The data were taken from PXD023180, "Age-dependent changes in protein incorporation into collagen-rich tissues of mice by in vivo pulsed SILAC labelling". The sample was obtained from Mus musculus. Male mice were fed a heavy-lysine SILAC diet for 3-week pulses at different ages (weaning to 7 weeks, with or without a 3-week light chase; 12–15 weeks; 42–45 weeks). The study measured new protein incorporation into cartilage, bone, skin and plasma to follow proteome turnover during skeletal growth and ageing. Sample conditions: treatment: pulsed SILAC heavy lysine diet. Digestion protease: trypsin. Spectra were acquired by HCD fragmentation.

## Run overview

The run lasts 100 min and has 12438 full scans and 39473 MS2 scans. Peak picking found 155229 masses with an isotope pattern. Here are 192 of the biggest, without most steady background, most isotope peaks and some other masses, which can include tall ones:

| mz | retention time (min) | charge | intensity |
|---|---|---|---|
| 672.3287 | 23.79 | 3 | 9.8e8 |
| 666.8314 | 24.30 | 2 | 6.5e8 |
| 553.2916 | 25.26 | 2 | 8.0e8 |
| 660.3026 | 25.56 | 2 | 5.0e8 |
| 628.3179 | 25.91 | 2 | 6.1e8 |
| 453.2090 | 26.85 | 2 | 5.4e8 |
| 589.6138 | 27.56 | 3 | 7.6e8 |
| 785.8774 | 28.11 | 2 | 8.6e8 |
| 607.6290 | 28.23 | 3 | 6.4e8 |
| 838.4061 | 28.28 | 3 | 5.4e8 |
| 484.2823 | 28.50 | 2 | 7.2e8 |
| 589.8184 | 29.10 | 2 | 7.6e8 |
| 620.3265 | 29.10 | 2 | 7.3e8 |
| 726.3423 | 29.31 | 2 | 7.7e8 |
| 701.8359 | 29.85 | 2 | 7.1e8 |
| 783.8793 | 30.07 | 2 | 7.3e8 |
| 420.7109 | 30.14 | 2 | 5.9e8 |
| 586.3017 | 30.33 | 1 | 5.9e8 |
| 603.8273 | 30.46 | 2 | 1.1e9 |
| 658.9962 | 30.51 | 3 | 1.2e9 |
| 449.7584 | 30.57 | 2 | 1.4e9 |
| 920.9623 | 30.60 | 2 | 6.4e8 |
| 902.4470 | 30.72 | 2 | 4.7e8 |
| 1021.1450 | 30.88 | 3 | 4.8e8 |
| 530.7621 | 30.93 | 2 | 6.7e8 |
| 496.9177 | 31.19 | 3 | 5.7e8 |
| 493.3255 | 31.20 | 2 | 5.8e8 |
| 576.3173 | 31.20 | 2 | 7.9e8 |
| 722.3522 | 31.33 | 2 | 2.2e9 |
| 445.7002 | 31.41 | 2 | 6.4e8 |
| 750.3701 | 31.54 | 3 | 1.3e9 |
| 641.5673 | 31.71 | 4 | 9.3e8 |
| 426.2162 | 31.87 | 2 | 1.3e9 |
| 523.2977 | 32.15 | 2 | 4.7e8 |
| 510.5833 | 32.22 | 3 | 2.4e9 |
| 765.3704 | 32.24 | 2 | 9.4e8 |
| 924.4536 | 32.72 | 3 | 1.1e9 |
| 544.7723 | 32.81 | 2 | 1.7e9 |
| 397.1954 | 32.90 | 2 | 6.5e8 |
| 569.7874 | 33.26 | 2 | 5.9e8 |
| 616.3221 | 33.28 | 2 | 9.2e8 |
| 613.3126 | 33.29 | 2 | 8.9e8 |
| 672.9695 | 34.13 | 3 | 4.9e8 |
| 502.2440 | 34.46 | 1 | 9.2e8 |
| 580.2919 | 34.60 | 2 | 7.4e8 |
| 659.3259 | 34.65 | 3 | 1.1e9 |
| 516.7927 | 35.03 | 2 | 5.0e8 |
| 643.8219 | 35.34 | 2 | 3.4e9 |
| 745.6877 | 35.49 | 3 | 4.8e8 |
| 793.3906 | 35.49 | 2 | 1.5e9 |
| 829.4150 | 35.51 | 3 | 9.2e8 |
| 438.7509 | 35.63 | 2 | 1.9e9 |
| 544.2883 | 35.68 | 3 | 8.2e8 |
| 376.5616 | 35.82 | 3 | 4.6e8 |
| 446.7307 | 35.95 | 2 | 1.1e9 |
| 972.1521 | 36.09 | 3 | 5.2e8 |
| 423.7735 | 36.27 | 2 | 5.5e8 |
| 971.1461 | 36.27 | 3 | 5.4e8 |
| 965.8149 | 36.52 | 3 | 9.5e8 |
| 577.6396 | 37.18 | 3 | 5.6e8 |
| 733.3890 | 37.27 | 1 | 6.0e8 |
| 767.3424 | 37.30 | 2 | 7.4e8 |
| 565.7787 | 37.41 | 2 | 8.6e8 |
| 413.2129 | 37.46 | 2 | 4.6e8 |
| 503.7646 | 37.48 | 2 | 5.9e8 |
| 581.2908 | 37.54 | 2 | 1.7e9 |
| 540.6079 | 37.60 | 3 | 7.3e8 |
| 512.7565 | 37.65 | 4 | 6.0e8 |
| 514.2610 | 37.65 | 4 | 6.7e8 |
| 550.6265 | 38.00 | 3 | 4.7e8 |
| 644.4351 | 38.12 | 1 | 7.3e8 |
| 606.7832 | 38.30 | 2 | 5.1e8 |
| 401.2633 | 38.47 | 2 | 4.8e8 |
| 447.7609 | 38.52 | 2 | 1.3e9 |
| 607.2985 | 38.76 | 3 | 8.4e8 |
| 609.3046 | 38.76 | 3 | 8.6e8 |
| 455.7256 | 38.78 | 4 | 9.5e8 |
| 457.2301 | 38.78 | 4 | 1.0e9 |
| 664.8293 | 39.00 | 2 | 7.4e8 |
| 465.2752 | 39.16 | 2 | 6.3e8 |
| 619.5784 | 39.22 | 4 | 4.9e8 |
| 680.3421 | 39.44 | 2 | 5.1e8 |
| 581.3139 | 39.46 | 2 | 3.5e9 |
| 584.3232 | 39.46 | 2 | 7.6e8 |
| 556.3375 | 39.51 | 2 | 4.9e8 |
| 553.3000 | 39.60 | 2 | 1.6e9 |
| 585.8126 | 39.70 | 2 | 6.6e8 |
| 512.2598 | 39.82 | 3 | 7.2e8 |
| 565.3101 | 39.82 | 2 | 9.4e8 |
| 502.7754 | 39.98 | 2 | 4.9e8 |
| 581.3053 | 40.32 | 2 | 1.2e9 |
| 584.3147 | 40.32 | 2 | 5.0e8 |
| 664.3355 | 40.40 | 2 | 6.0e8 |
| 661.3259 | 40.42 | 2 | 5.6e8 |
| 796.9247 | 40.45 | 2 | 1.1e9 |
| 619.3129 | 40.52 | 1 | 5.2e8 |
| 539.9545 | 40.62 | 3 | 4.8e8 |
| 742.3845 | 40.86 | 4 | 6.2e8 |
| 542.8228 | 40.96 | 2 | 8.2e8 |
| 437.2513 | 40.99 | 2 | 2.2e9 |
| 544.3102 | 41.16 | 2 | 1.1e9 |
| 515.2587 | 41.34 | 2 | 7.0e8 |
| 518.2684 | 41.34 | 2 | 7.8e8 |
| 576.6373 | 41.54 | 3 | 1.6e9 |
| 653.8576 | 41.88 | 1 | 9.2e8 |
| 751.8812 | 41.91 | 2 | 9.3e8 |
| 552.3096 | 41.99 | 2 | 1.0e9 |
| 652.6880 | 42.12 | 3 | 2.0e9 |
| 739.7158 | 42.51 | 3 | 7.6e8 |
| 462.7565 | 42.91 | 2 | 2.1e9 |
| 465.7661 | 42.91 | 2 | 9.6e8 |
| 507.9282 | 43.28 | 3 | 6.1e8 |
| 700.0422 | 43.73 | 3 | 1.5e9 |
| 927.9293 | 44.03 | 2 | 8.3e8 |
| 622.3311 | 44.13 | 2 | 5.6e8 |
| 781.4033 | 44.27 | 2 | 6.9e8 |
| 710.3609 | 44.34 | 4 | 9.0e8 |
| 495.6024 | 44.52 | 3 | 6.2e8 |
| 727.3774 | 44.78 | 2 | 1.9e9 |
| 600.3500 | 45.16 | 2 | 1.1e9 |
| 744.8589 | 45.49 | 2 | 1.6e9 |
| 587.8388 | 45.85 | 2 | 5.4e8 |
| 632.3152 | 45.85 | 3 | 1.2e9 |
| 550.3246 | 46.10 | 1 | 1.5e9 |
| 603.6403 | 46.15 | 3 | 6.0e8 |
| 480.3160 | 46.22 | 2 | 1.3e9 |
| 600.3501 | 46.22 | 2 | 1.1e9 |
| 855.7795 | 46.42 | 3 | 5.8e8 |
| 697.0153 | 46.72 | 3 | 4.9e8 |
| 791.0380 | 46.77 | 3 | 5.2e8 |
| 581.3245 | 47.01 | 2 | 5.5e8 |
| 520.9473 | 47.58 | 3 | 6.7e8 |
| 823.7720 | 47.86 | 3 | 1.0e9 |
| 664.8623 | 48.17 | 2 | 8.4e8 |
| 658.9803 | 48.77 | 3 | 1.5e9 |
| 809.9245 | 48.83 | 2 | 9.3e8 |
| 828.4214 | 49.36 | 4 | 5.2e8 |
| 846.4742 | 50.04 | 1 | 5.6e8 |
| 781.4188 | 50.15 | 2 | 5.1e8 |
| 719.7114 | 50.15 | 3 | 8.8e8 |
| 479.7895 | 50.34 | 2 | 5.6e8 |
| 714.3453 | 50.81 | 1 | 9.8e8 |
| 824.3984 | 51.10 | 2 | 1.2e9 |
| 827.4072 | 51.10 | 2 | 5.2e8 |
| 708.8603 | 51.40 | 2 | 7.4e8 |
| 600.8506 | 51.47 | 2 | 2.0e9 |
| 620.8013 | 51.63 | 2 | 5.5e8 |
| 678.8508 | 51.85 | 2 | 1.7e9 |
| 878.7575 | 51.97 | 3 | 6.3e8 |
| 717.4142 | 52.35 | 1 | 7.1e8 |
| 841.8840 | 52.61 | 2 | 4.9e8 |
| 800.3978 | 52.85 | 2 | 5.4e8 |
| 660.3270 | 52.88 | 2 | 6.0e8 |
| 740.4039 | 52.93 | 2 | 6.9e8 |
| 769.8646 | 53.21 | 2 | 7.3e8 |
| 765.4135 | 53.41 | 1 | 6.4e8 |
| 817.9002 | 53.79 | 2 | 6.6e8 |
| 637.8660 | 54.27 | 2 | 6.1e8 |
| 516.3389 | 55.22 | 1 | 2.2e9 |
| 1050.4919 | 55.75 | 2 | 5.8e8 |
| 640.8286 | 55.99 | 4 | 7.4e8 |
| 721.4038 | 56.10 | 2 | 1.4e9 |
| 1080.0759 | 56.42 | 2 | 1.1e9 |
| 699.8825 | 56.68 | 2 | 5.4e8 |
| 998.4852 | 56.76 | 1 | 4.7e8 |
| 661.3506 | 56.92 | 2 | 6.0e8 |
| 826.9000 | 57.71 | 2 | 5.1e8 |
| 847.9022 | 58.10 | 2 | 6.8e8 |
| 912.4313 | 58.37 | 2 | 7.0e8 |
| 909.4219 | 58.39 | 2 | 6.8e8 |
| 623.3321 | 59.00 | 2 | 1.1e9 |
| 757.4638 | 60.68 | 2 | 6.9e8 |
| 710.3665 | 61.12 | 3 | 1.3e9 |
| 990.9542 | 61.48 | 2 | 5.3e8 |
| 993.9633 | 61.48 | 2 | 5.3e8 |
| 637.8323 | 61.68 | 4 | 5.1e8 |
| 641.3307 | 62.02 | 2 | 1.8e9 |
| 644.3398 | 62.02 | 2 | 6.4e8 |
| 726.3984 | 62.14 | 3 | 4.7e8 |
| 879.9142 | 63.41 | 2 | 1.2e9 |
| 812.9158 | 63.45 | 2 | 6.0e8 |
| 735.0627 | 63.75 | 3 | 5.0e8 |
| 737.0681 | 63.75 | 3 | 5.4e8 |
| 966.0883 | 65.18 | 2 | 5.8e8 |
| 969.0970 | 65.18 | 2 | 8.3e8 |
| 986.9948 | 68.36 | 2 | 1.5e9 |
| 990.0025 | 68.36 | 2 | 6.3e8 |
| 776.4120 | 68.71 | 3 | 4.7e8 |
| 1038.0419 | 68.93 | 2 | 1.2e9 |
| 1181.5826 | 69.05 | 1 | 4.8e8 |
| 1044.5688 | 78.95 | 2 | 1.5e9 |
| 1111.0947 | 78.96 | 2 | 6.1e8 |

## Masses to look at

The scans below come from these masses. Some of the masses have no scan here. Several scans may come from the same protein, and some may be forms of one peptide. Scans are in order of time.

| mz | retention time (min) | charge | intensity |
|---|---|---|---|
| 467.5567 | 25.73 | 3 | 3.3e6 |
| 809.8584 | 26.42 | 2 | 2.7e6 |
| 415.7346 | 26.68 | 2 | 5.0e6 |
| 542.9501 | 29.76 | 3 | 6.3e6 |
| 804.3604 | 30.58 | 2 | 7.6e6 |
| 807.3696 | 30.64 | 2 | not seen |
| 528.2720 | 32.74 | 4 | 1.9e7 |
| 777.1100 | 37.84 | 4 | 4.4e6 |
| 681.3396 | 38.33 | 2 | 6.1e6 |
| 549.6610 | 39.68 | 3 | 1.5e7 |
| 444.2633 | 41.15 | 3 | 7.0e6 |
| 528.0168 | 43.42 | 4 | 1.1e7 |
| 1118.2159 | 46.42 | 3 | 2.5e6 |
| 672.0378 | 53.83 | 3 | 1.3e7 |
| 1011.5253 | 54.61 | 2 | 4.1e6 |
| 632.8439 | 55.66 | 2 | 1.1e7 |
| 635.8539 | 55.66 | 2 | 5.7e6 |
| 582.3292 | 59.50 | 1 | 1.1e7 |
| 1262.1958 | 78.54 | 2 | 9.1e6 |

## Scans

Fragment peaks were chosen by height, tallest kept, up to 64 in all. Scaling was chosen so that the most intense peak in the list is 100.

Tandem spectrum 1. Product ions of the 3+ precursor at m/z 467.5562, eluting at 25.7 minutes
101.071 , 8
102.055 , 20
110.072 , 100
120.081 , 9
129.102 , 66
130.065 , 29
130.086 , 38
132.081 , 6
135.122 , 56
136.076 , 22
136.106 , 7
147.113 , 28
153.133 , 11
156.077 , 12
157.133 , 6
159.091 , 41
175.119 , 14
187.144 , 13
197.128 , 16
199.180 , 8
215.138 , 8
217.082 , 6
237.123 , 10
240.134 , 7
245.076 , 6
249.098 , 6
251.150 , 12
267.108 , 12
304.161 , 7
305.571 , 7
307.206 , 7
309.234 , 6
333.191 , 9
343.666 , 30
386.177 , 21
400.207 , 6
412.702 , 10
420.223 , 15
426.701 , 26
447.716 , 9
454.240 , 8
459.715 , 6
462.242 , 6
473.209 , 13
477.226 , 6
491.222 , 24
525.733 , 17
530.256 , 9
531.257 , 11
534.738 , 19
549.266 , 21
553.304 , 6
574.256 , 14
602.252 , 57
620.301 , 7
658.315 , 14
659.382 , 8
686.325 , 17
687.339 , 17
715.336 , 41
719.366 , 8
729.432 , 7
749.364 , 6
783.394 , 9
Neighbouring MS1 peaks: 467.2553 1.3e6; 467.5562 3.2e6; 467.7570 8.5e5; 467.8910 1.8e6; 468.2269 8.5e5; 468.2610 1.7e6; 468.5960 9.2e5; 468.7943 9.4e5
First choice: RNDSELHESWK
Match confidence: very high, 99%
Peaks accounted for: 102.055 (imm. E), 110.072 (imm. H), 129.102 (y1-H2O), 130.086 (y1-NH3), 147.113 (y1), 159.091 (imm. W), 217.082 (internal SE), 249.098 (internal HE-H2O), 251.150 (internal LH), 267.108 (internal HE), 333.191 (y2), 343.666 (y5²⁺), 386.177 (b3), 400.207 (y6²⁺), 420.223 (y3), 426.701 (b7²⁺), 473.209 (b4), 491.222 (b8²⁺), 525.733 (b9-H2O²⁺), 531.257 (y4-H2O), 534.738 (b9²⁺), 549.266 (y4), 574.256 (a5), 602.252 (b5), 686.325 (y5), 687.339 (a6), 715.336 (b6)

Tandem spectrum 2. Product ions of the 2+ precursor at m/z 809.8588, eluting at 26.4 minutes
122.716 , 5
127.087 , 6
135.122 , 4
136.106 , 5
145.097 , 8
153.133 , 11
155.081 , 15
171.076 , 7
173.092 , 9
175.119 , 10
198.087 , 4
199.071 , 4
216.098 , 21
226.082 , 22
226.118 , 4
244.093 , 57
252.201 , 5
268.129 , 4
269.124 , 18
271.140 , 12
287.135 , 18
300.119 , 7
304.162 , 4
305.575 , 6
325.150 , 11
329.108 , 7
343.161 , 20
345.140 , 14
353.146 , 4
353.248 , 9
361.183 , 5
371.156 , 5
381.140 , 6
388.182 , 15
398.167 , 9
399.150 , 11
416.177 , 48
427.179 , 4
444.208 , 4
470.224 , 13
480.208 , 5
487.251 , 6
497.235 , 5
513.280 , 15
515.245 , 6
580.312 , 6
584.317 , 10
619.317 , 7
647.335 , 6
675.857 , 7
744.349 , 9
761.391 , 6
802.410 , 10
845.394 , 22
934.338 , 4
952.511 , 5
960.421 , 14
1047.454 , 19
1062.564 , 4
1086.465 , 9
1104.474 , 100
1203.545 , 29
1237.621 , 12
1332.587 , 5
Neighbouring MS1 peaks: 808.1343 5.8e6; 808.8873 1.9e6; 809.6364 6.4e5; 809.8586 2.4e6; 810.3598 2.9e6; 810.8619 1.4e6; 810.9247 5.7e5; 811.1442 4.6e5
First choice: ATNEVGSDTC[+57.0215]AC[+57.0215]TVK[+6.0201]
Match confidence: very high, 99%
Peaks accounted for: 135.122 (y1-H2O), 136.106 (y1-NH3), 145.097 (a2), 153.133 (y1), 155.081 (b2-H2O), 173.092 (b2), 198.087 (internal TN-H2O), 216.098 (internal TN), 226.082 (internal NE-H2O), 244.093 (internal NE), 252.201 (y2), 269.124 (b3-H2O), 287.135 (b3), 325.150 (internal NEV-H2O), 343.161 (internal NEV), 345.140 (internal TNE), 353.248 (y3), 388.182 (a4), 398.167 (b4-H2O), 399.150 (b4-NH3), 416.177 (b4), 444.208 (internal TNEV), 487.251 (a5), 497.235 (b5-H2O), 513.280 (y4), 515.245 (b5), 584.317 (y5), 744.349 (y6), 845.394 (y7), 960.421 (y8), 1047.454 (y9), 1086.465 (y10-H2O), 1104.474 (y10), 1203.545 (y11), 1332.587 (y12)

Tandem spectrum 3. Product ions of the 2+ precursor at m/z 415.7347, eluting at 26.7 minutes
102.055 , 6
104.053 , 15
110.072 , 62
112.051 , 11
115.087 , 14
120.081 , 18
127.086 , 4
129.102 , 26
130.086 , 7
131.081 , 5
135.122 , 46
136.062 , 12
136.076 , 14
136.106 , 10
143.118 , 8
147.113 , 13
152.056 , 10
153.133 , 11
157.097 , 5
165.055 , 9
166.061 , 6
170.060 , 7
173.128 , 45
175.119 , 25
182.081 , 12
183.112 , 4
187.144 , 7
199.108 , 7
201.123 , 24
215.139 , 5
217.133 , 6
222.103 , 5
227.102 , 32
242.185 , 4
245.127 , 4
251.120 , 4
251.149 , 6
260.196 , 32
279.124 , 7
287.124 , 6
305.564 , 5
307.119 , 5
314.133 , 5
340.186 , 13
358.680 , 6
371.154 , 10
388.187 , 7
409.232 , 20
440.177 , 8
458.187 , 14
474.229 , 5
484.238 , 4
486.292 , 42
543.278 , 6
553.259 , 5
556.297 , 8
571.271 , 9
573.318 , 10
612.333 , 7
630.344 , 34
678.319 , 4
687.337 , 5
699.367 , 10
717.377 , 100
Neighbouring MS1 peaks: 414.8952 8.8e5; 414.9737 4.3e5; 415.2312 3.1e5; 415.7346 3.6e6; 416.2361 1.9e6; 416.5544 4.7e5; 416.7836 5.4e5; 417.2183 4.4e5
First choice: ISGSPEIK
Match confidence: very high, 99%
Peaks accounted for: 102.055 (imm. E), 129.102 (y1-H2O), 130.086 (y1-NH3), 147.113 (y1), 173.128 (a2), 183.112 (b2-H2O), 201.123 (b2), 242.185 (y2-H2O), 260.196 (y2), 314.133 (internal SPE), 340.186 (internal PEI), 371.154 (internal GSPE), 486.292 (y4), 543.278 (a6), 553.259 (b6-H2O), 556.297 (y5-NH3), 571.271 (b6), 573.318 (y5), 612.333 (y6-H2O), 630.344 (y6), 699.367 (y7-H2O), 717.377 (y7)

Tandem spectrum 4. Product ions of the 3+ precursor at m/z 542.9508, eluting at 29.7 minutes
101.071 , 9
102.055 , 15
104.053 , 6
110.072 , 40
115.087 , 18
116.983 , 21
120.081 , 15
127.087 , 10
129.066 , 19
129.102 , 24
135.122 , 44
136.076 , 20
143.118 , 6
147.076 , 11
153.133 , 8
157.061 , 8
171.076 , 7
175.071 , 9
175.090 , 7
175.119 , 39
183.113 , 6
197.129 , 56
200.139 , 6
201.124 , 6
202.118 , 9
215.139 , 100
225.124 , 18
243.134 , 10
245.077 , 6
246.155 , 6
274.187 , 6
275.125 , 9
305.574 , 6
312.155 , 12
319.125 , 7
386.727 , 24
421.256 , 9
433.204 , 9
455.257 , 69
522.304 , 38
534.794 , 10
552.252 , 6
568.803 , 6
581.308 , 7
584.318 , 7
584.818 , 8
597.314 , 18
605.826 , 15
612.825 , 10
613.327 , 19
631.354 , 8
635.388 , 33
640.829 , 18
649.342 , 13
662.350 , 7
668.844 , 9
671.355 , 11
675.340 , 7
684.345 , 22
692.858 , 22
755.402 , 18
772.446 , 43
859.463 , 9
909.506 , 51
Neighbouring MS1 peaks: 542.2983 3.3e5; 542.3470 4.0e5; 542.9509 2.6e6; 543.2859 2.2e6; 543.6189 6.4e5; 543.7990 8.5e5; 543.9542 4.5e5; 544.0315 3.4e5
First choice: ELSSGSR[+0.9840]HHITFVR
Match confidence: high, 90%
Peaks accounted for: 102.055 (a1), 110.072 (imm. H), 120.081 (imm. F), 147.076 (internal SS-CO), 157.061 (internal SS-H2O), 175.071 (internal SS), 175.119 (y1), 183.113 (internal LS-H2O), 201.124 (internal LS), 215.139 (a2), 225.124 (b2-H2O), 243.134 (b2), 274.187 (y2), 275.125 (internal HH), 312.155 (b3-H2O), 319.125 (internal SSGS), 386.727 (y6²⁺), 421.256 (y3), 455.257 (y7²⁺), 522.304 (y4), 568.803 (y9-NH3²⁺), 597.314 (y10-NH3²⁺), 605.826 (y10²⁺), 635.388 (y5), 640.829 (y11-NH3²⁺), 649.342 (y11²⁺), 684.345 (y12-NH3²⁺), 692.858 (y12²⁺), 772.446 (y6), 909.506 (y7)

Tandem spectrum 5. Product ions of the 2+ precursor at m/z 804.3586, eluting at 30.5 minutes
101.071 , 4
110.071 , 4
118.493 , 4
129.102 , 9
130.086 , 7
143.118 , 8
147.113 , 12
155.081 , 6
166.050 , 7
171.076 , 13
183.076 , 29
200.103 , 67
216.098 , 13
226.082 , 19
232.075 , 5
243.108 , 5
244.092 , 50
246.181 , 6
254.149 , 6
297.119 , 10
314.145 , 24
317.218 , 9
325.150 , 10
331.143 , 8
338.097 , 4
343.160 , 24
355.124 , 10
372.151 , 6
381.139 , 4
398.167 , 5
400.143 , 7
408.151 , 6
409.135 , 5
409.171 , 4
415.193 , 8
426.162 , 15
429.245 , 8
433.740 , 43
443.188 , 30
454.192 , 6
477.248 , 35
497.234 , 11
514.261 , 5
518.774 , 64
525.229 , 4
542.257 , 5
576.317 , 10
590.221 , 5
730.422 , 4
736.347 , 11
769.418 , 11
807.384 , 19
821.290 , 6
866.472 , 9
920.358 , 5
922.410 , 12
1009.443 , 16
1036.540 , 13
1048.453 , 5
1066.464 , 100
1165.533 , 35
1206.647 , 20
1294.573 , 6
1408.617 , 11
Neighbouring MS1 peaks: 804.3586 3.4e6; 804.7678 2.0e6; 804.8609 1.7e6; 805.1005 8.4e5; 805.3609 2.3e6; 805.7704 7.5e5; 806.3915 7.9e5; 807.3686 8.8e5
First choice: AQNEVGSDAC[+57.0215]VC[+57.0215]AVK
Match confidence: very high, 99%
Peaks accounted for: 101.071 (imm. Q), 129.102 (y1-H2O), 130.086 (y1-NH3), 147.113 (y1), 183.076 (b2-NH3), 200.103 (b2), 216.098 (internal NE-CO), 226.082 (internal NE-H2O), 232.075 (internal AC[+57.0215]), 243.108 (internal QN), 244.092 (internal NE), 246.181 (y2), 297.119 (b3-NH3), 314.145 (b3), 317.218 (y3), 325.150 (internal NEV-H2O), 331.143 (internal AC[+57.0215]V), 343.160 (internal NEV), 372.151 (internal QNE), 415.193 (a4), 426.162 (b4-NH3), 443.188 (b4), 477.248 (y4), 514.261 (a5), 525.229 (b5-NH3), 542.257 (b5), 576.317 (y5), 736.347 (y6), 807.384 (y7), 922.410 (y8), 1009.443 (y9), 1048.453 (y10-H2O), 1066.464 (y10), 1165.533 (y11), 1294.573 (y12), 1408.617 (y13)

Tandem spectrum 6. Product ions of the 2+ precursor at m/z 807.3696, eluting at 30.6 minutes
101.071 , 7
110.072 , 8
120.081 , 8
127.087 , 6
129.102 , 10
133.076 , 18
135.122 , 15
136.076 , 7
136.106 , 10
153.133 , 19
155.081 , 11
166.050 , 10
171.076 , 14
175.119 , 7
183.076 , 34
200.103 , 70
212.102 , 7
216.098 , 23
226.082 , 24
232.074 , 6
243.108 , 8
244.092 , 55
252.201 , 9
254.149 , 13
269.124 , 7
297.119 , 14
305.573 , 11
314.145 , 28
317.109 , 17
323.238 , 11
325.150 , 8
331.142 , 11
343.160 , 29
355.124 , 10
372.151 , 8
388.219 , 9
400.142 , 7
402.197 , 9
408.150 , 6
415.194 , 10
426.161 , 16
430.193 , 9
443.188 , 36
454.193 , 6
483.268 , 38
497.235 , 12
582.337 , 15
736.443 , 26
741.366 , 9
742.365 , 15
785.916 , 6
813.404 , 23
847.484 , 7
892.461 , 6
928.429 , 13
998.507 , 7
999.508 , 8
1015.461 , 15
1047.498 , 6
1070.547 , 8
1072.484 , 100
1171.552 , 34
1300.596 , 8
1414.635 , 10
Relative to scan 5, the neutral mass is about 6.02 Da heavier. The peaks in common include scan 5's b2, b3 and b4. Moved by the same mass: that scan's y1 to 153.133, y2 to 252.201, y3 to 323.238, y4 to 483.268, y5 to 582.337.
First choice: AQNEVGSDAC[+57.0215]VC[+57.0215]AVK[+6.0201]
Match confidence: very high, 99%
Peaks accounted for: 101.071 (imm. Q), 135.122 (y1-H2O), 136.106 (y1-NH3), 153.133 (y1), 183.076 (b2-NH3), 200.103 (b2), 216.098 (internal NE-CO), 226.082 (internal NE-H2O), 232.074 (internal AC[+57.0215]), 243.108 (internal QN), 244.092 (internal NE), 252.201 (y2), 297.119 (b3-NH3), 314.145 (b3), 323.238 (y3), 325.150 (internal NEV-H2O), 331.142 (internal AC[+57.0215]V), 343.160 (internal NEV), 372.151 (internal QNE), 415.194 (a4), 426.161 (b4-NH3), 443.188 (b4), 483.268 (y4), 582.337 (y5), 742.365 (y6), 813.404 (y7), 928.429 (y8), 1015.461 (y9), 1072.484 (y10), 1171.552 (y11), 1300.596 (y12), 1414.635 (y13)

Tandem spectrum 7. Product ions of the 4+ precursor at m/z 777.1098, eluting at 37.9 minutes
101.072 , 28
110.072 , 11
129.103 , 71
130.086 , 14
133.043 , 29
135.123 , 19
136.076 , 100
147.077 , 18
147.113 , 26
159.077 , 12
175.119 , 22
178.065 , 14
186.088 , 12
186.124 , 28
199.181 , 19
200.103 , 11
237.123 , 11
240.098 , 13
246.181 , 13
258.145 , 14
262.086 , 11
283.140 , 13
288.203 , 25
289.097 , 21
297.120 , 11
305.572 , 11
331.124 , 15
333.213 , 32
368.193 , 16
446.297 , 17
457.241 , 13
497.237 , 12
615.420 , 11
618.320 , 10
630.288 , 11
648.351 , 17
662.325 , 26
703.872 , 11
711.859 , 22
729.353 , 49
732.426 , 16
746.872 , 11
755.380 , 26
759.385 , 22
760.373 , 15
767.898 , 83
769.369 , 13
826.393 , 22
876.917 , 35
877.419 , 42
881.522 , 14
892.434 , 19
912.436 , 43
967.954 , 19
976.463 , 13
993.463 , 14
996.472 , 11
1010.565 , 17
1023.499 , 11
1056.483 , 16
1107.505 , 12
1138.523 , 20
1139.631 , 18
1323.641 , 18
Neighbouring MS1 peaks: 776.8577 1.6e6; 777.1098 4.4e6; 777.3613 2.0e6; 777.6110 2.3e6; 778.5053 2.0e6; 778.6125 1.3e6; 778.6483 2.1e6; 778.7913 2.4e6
First choice: VGKGDSGQYTC[+57.0215]QATNDVGKDMC[+57.0215]SAQLSVK with an M+1 precursor
Match confidence: very high, 99%
Peaks accounted for: 101.072 (imm. Q), 129.103 (a2), 130.086 (y1-NH3), 133.043 (imm. C(cam)), 136.076 (imm. Y), 147.113 (y1), 159.077 (internal SA), 186.088 (internal GQ), 186.124 (internal GK), 200.103 (internal QA), 246.181 (y2), 262.086 (internal TC[+57.0215]), 289.097 (internal C[+57.0215]Q), 331.124 (internal TND), 333.213 (y3), 446.297 (y4), 457.241 (b5), 497.237 (b10²⁺), 662.325 (y12²⁺), 711.859 (y13²⁺), 729.353 (b8), 732.426 (y7), 760.373 (y14-H2O²⁺), 769.369 (y14²⁺), 826.393 (y15²⁺), 876.917 (y16²⁺), 877.419 (y16²⁺ 13C), 912.436 (y17²⁺), 967.954 (y18-NH3²⁺), 976.463 (y18²⁺), 993.463 (b10), 1023.499 (y9), 1056.483 (y19²⁺), 1138.523 (y10), 1323.641 (y12)

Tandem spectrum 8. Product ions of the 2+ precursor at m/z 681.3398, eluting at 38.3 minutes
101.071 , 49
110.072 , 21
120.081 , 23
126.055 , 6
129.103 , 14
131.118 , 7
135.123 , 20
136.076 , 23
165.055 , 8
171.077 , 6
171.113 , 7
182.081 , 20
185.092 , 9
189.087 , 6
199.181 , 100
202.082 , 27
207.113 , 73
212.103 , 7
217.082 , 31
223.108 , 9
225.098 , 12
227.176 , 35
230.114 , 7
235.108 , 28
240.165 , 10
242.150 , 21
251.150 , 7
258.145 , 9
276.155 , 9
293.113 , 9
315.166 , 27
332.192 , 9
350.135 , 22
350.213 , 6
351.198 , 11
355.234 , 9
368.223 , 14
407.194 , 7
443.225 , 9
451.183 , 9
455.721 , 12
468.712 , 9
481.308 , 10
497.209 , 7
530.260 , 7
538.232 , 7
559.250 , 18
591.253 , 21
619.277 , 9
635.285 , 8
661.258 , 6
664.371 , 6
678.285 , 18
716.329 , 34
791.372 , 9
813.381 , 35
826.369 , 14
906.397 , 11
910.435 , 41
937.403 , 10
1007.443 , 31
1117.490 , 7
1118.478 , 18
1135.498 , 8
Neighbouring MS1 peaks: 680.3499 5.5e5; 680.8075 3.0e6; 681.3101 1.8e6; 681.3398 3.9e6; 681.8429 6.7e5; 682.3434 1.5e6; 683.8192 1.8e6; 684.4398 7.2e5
First choice: ILQTDLSHSGQY
Match confidence: very high, 99%
Peaks accounted for: 101.071 (imm. Q), 110.072 (imm. H), 136.076 (imm. Y), 182.081 (y1), 199.181 (a2), 227.176 (b2), 293.113 (y2-NH3), 350.135 (y3-NH3), 355.234 (b3), 559.250 (y10-H2O²⁺), 591.253 (y5), 661.258 (y6-NH3), 678.285 (y6), 791.372 (y7), 906.397 (y8), 1007.443 (y9), 1117.490 (y10-H2O), 1118.478 (y10-NH3), 1135.498 (y10)

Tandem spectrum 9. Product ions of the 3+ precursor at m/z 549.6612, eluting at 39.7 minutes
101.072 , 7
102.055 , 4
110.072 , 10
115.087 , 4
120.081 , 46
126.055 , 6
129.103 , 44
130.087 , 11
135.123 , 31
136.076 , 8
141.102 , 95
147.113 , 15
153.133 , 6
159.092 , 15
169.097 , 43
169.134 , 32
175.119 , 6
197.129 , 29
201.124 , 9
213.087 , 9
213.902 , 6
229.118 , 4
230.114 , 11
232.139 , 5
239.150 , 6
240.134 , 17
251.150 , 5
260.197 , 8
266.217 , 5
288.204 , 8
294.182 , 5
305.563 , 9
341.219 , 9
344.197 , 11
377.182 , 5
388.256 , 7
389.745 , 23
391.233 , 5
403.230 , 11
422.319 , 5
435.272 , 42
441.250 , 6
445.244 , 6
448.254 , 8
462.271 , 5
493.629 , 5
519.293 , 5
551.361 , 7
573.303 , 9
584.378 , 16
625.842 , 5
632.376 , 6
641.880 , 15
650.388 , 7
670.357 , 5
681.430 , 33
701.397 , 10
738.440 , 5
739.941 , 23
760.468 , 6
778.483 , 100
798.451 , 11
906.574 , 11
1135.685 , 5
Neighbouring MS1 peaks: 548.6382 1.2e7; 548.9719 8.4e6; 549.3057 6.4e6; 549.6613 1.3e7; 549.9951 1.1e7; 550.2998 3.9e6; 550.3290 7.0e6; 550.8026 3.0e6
First choice: APPVFTQKPPPVGALK
Match confidence: very high, 99%
Peaks accounted for: 101.072 (imm. Q), 120.081 (imm. F), 129.103 (y1-H2O), 130.087 (y1-NH3), 141.102 (a2), 147.113 (y1), 169.097 (b2), 169.134 (internal PV-CO), 197.129 (internal PV), 230.114 (internal TQ), 260.197 (y2), 294.182 (internal PPV), 341.219 (y7²⁺), 344.197 (internal PVF), 377.182 (internal FTQ), 388.256 (y4), 389.745 (y8²⁺), 391.233 (internal PPPV), 441.250 (internal PPVF), 445.244 (internal PVFT), 448.254 (internal PPPVG), 493.629 (y14³⁺), 519.293 (internal PPPVGA), 573.303 (internal PVFTQ), 584.378 (y6), 641.880 (y12²⁺), 670.357 (internal PPVFTQ), 681.430 (y7), 701.397 (internal PVFTQK), 739.941 (y14²⁺), 778.483 (y8), 906.574 (y9), 1135.685 (y11)

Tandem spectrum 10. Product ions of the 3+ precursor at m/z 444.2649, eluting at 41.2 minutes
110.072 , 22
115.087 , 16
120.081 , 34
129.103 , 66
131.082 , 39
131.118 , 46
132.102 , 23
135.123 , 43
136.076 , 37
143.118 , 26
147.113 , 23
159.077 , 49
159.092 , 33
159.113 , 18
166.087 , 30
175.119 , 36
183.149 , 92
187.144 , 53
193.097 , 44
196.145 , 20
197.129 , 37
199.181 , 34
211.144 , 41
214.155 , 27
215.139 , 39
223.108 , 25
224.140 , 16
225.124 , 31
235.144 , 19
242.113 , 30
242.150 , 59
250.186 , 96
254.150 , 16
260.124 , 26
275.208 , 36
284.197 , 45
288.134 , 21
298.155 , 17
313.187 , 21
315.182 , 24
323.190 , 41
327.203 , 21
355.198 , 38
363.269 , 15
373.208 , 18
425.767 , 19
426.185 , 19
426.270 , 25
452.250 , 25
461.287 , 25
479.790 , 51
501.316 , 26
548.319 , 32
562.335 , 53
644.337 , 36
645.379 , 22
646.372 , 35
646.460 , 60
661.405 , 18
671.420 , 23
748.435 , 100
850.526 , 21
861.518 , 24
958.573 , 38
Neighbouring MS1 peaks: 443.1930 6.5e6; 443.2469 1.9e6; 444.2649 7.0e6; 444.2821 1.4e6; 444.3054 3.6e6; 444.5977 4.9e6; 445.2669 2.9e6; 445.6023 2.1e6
First choice: TGTLPISVTWKK
Match confidence: very high, 99%
Peaks accounted for: 129.103 (y1-H2O), 131.082 (a2), 147.113 (y1), 159.077 (b2), 159.092 (imm. W), 242.113 (b3-H2O), 260.124 (b3), 275.208 (y2), 355.198 (b4-H2O), 373.208 (b4), 452.250 (b5-H2O), 461.287 (y3), 479.790 (y8²⁺), 562.335 (y4), 661.405 (y5), 748.435 (y6), 861.518 (y7), 958.573 (y8)

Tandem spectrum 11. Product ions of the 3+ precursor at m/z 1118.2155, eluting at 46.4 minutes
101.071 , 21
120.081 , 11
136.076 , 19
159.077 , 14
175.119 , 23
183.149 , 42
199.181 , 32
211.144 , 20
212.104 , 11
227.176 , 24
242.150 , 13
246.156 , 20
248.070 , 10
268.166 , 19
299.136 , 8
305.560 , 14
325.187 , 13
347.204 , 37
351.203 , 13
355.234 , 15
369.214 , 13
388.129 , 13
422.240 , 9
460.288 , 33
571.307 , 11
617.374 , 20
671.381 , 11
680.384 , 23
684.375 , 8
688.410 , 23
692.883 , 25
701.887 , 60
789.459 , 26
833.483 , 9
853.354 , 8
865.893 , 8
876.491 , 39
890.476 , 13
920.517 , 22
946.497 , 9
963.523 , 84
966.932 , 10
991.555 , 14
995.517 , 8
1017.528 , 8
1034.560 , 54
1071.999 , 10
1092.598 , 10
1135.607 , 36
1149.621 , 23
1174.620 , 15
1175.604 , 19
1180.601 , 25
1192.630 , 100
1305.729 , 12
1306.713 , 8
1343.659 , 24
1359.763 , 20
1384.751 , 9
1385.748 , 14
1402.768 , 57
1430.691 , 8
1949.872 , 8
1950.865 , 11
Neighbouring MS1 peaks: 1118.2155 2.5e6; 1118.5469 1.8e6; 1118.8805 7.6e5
First choice: ILQTDLSHSGQYSC[+57.0215]SASNPLGTASSTARLTAR with an M+2 precursor
Match confidence: moderate, 65%
Alternatives: ILQTDLSHSGQYSC[+57.0215]SASN[+0.9840]PLGTASSTARLTAR with an M+1 precursor - very low, 25%
Either deamidation, or the instrument picked a heavier isotope.
Fragments explained for the leading candidate: 101.071 (imm. Q), 136.076 (imm. Y), 175.119 (y1), 199.181 (a2), 227.176 (b2), 246.156 (y2), 268.166 (internal PLG), 299.136 (internal SNP), 325.187 (internal NPL), 347.204 (y3), 355.234 (b3), 369.214 (internal PLGT), 460.288 (y4), 571.307 (b5), 692.883 (y14-NH3²⁺), 865.893 (b16-H2O²⁺), 890.476 (b8-H2O), 966.932 (b18-NH3²⁺), 995.517 (b9), 1071.999 (b20-NH3²⁺), 1174.620 (y12-NH3), 1180.601 (b11), 1343.659 (b12), 1384.751 (y14-NH3), 1385.748 (y14-NH3 13C), 1430.691 (b13), 1949.872 (b18), 1950.865 (b18 13C)

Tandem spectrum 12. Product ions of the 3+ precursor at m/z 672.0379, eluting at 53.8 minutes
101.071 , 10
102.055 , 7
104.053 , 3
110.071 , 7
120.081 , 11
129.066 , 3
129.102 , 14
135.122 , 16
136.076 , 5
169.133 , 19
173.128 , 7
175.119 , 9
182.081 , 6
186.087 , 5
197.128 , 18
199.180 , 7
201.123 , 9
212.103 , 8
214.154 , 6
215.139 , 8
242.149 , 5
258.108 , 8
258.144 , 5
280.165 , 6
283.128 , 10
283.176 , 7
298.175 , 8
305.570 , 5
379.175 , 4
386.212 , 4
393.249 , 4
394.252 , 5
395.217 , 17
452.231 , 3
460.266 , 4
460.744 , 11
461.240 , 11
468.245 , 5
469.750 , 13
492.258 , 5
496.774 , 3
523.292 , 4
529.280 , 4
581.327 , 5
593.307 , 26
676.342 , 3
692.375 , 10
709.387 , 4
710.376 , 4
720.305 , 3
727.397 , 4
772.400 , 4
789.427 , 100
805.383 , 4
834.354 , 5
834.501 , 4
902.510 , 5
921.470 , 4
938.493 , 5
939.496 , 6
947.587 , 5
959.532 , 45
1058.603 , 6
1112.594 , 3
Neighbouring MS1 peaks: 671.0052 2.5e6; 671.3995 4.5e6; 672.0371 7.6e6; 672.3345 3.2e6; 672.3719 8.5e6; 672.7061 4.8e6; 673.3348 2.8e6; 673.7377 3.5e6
First choice: QLKDIEQTVGLPVTLTCR
Match confidence: very high, 99%
Peaks accounted for: 101.071 (a1), 102.055 (imm. E), 169.133 (internal PV-CO), 173.128 (internal TV-CO), 175.119 (y1), 197.128 (internal PV), 201.123 (internal TV), 214.154 (a2), 215.139 (internal TL), 242.149 (b2), 258.108 (internal EQ), 258.144 (internal TVG), 280.165 (internal PVT-H2O), 298.175 (internal PVT), 379.175 (y3), 386.212 (y7-H2O²⁺), 395.217 (y7²⁺), 468.245 (b4-NH3), 469.750 (b8-H2O²⁺), 492.258 (y4), 581.327 (b5-NH3), 593.307 (y5), 692.375 (y6), 709.387 (b6-H2O), 710.376 (b6-NH3), 727.397 (b6), 772.400 (y7-NH3), 789.427 (y7), 902.510 (y8), 938.493 (b8-H2O), 959.532 (y9), 1058.603 (y10), 1112.594 (b10)

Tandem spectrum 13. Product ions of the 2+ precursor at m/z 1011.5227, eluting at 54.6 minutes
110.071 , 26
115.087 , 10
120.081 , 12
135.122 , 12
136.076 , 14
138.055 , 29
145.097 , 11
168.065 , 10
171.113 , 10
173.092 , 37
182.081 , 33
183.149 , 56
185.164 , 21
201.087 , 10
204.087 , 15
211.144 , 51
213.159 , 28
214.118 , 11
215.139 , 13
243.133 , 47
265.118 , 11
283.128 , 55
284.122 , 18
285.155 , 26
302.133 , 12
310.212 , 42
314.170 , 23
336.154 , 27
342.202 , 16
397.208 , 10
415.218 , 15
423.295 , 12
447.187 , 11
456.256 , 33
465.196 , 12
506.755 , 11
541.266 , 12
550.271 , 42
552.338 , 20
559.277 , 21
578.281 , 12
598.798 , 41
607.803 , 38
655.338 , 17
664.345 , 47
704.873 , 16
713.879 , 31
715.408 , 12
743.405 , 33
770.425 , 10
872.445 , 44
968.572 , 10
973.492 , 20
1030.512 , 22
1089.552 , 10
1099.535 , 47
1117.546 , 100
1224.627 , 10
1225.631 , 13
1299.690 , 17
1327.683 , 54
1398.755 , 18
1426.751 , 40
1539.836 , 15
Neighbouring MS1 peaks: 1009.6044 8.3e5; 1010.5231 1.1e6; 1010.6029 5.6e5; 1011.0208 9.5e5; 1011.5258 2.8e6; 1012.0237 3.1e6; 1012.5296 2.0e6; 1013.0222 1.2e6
First choice: RLADTSVETGSPIVLEATY
Match confidence: very high, 99%
Peaks accounted for: 136.076 (imm. Y), 145.097 (internal AT-CO), 173.092 (internal AT), 182.081 (y1), 183.149 (internal PI-CO), 185.164 (internal IV-CO), 201.087 (internal EA), 211.144 (internal PI), 213.159 (internal IV), 215.139 (internal LE-CO), 243.133 (internal LE), 265.118 (y2-H2O), 283.128 (y2), 284.122 (internal EAT-H2O), 302.133 (internal EAT), 310.212 (internal PIV), 314.170 (internal LEA), 336.154 (y3-H2O), 342.202 (internal VLE), 415.218 (internal LEAT), 423.295 (internal PIVL), 456.256 (b4), 465.196 (y4-H2O), 506.755 (b10-H2O²⁺), 550.271 (b11-H2O²⁺), 552.338 (internal PIVLE), 559.277 (b11²⁺), 578.281 (y5-H2O), 598.798 (b12-H2O²⁺), 607.803 (b12²⁺), 655.338 (b13-H2O²⁺), 664.345 (b13²⁺), 704.873 (b14-H2O²⁺), 713.879 (b14²⁺), 715.408 (a7), 743.405 (b7), 770.425 (b15²⁺), 872.445 (b8), 973.492 (b9), 1030.512 (b10), 1089.552 (a11), 1099.535 (b11-H2O), 1117.546 (b11), 1299.690 (a13), 1327.683 (b13), 1398.755 (a14), 1426.751 (b14), 1539.836 (b15)

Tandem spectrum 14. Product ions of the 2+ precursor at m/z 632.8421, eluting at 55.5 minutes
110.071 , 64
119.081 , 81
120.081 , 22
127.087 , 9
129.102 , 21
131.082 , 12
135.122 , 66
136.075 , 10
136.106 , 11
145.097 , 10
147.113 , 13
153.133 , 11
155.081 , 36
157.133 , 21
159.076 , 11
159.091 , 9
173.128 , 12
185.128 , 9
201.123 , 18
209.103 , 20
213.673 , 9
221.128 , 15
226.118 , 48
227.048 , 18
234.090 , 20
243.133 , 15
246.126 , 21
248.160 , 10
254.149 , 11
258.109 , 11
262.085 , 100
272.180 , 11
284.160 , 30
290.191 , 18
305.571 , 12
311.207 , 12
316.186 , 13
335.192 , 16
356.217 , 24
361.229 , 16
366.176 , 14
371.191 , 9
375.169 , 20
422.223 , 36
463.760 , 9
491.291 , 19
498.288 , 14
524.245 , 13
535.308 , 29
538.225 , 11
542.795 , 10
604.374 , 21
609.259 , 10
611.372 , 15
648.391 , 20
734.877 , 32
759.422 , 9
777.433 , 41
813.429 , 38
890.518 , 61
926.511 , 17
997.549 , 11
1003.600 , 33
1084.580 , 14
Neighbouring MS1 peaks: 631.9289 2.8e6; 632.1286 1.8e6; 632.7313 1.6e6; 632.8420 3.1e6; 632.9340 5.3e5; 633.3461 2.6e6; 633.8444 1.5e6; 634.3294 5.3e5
First choice: TC[+57.0215]ILEILSSTK
Match confidence: very high, 99%
Peaks accounted for: 129.102 (y1-H2O), 147.113 (y1), 234.090 (a2), 248.160 (y2), 262.085 (b2), 316.186 (y6-NH3²⁺), 335.192 (y3), 356.217 (internal ILE), 375.169 (b3), 422.223 (y4), 535.308 (y5), 648.391 (y6), 759.422 (y7-H2O), 777.433 (y7), 890.518 (y8), 1003.600 (y9)

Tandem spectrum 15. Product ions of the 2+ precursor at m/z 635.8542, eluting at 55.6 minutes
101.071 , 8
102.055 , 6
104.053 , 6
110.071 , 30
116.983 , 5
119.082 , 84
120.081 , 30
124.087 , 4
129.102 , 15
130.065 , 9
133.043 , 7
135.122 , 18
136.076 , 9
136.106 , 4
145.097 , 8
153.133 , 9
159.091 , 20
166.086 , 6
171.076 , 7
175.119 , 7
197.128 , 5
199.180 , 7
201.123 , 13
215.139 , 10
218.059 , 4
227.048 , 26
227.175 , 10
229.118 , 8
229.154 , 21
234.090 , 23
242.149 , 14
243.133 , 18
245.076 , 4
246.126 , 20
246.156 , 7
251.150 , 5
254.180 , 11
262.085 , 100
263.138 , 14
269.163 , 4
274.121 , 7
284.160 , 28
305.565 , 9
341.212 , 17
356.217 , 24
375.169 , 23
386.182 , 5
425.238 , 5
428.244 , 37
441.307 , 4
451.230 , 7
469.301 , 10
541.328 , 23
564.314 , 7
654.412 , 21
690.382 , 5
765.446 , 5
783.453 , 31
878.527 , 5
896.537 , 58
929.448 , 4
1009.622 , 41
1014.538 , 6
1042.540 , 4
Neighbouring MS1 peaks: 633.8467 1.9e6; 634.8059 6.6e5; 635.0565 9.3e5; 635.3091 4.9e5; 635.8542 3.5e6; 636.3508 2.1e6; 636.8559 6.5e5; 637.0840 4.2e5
Against scan 14, this peptide measures about 6.02 Da heavier. Recurring here: scan 14's b2 and b3. Moved by the same mass: that scan's y1 to 153.133, y2 to 254.180, y3 to 341.212, y4 to 428.244, y5 to 541.328.
First choice: TC[+57.0215]ILEILSSTK[+6.0201]
Match confidence: very high, 99%
Peaks accounted for: 102.055 (imm. E), 133.043 (imm. C(cam)), 135.122 (y1-H2O), 136.106 (y1-NH3), 153.133 (y1), 199.180 (internal IL-CO), 201.123 (internal LS), 215.139 (internal LE-CO), 227.175 (internal IL), 234.090 (a2), 243.133 (internal LE), 246.126 (internal C[+57.0215]I-CO), 254.180 (y2), 262.085 (b2), 274.121 (internal C[+57.0215]I), 341.212 (y3), 356.217 (internal ILE), 375.169 (b3), 428.244 (y4), 469.301 (internal ILEI), 541.328 (y5), 654.412 (y6), 765.446 (y7-H2O), 783.453 (y7), 878.527 (y8-H2O), 896.537 (y8), 1009.622 (y9)

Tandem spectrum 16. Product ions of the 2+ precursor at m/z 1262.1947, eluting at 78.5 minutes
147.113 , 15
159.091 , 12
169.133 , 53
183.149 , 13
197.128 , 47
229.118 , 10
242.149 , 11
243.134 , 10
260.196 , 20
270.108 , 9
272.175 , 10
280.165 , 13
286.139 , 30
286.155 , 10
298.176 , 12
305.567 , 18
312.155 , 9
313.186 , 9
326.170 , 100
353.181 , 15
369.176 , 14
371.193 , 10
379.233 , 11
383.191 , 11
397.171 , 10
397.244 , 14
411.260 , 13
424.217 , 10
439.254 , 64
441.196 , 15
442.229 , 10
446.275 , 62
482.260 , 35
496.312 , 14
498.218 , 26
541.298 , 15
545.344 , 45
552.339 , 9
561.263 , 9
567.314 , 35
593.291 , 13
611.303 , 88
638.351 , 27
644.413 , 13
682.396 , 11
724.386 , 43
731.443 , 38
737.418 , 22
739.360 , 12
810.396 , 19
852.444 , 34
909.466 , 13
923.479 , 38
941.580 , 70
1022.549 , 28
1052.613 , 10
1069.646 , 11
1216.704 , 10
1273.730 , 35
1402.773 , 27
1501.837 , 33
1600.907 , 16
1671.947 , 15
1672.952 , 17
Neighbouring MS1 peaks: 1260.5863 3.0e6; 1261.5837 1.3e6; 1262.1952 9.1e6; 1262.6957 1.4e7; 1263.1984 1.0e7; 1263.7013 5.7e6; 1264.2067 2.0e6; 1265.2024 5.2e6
First choice: IGDPVELQAVVEGFQPISVVWLK
Match confidence: very high, 99%
Peaks accounted for: 147.113 (y1), 159.091 (imm. W), 169.133 (internal PV-CO), 197.128 (internal PV), 229.118 (internal VE), 242.149 (internal LQ), 243.134 (internal EL), 260.196 (y2), 270.108 (internal GDP), 280.165 (internal PIS-H2O), 286.139 (b3), 286.155 (internal VW), 298.176 (internal PIS), 312.155 (internal DPV), 313.186 (internal LQA), 326.170 (internal PVE), 353.181 (internal ELQ-H2O), 369.176 (internal GDPV), 371.193 (internal ELQ), 383.191 (b4), 397.244 (internal PISV), 439.254 (internal PVEL), 441.196 (internal DPVE), 442.229 (internal ELQA), 446.275 (y3), 482.260 (b5), 496.312 (internal PISVV), 545.344 (y4), 567.314 (internal PVELQ), 593.291 (b6-H2O), 611.303 (b6), 638.351 (internal PVELQA), 644.413 (y5), 682.396 (internal PISVVW), 724.386 (b7), 731.443 (y6), 852.444 (b8), 923.479 (b9), 941.580 (y8), 1022.549 (b10), 1052.613 (y9-NH3), 1069.646 (y9), 1216.704 (y10), 1273.730 (y11), 1402.773 (y12), 1501.837 (y13), 1600.907 (y14), 1671.947 (y15), 1672.952 (y15 13C)

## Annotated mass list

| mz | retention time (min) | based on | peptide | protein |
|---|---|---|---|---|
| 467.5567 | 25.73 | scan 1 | RNDSELHESWK | Ttn |
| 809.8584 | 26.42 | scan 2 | ATNEVGSDTC[+57.0215]AC[+57.0215]TVK[+6.0201] | Ttn |
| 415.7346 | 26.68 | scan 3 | ISGSPEIK | Ttn |
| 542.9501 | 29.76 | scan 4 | ELSSGSR[+0.9840]HHITFVR | Ttn |
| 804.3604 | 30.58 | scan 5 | AQNEVGSDAC[+57.0215]VC[+57.0215]AVK | Ttn |
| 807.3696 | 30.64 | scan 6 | AQNEVGSDAC[+57.0215]VC[+57.0215]AVK[+6.0201] | Ttn |
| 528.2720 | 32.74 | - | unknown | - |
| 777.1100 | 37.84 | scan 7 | VGKGDSGQYTC[+57.0215]QATNDVGKDMC[+57.0215]SAQLSVK with an M+1 precursor | Ttn |
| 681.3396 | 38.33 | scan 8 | ILQTDLSHSGQY | Ttn |
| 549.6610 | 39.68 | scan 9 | APPVFTQKPPPVGALK | Ttn |
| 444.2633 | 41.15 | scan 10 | TGTLPISVTWKK | Ttn |
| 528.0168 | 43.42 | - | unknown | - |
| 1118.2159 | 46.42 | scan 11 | ILQTDLSHSGQYSC[+57.0215]SASNPLGTASSTARLTAR with an M+2 precursor (uncertain) | Ttn |
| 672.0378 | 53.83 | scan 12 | QLKDIEQTVGLPVTLTCR | Ttn |
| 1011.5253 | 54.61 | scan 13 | RLADTSVETGSPIVLEATY | Ttn |
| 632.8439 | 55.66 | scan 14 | TC[+57.0215]ILEILSSTK | Ttn |
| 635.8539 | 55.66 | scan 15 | TC[+57.0215]ILEILSSTK[+6.0201] | Ttn |
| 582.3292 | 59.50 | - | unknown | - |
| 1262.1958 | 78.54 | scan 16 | IGDPVELQAVVEGFQPISVVWLK | Ttn |

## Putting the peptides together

- Scans 1, 2, 3, 4, 5, 6, 7, 8, 9, 10, 11, 12, 13, 14, 15 and 16: 14 peptides of Titin (Ttn, A2ASS6). These scans cover residues 6479-6493, 6898-6909, 6928-6938, 7068-7085, 7122-7153, 7221-7249, 7276-7283, 7288-7298, 7344-7359, 7420-7434, 7452-7474, 7572-7585 and 7820-7838 of its 35213 residues.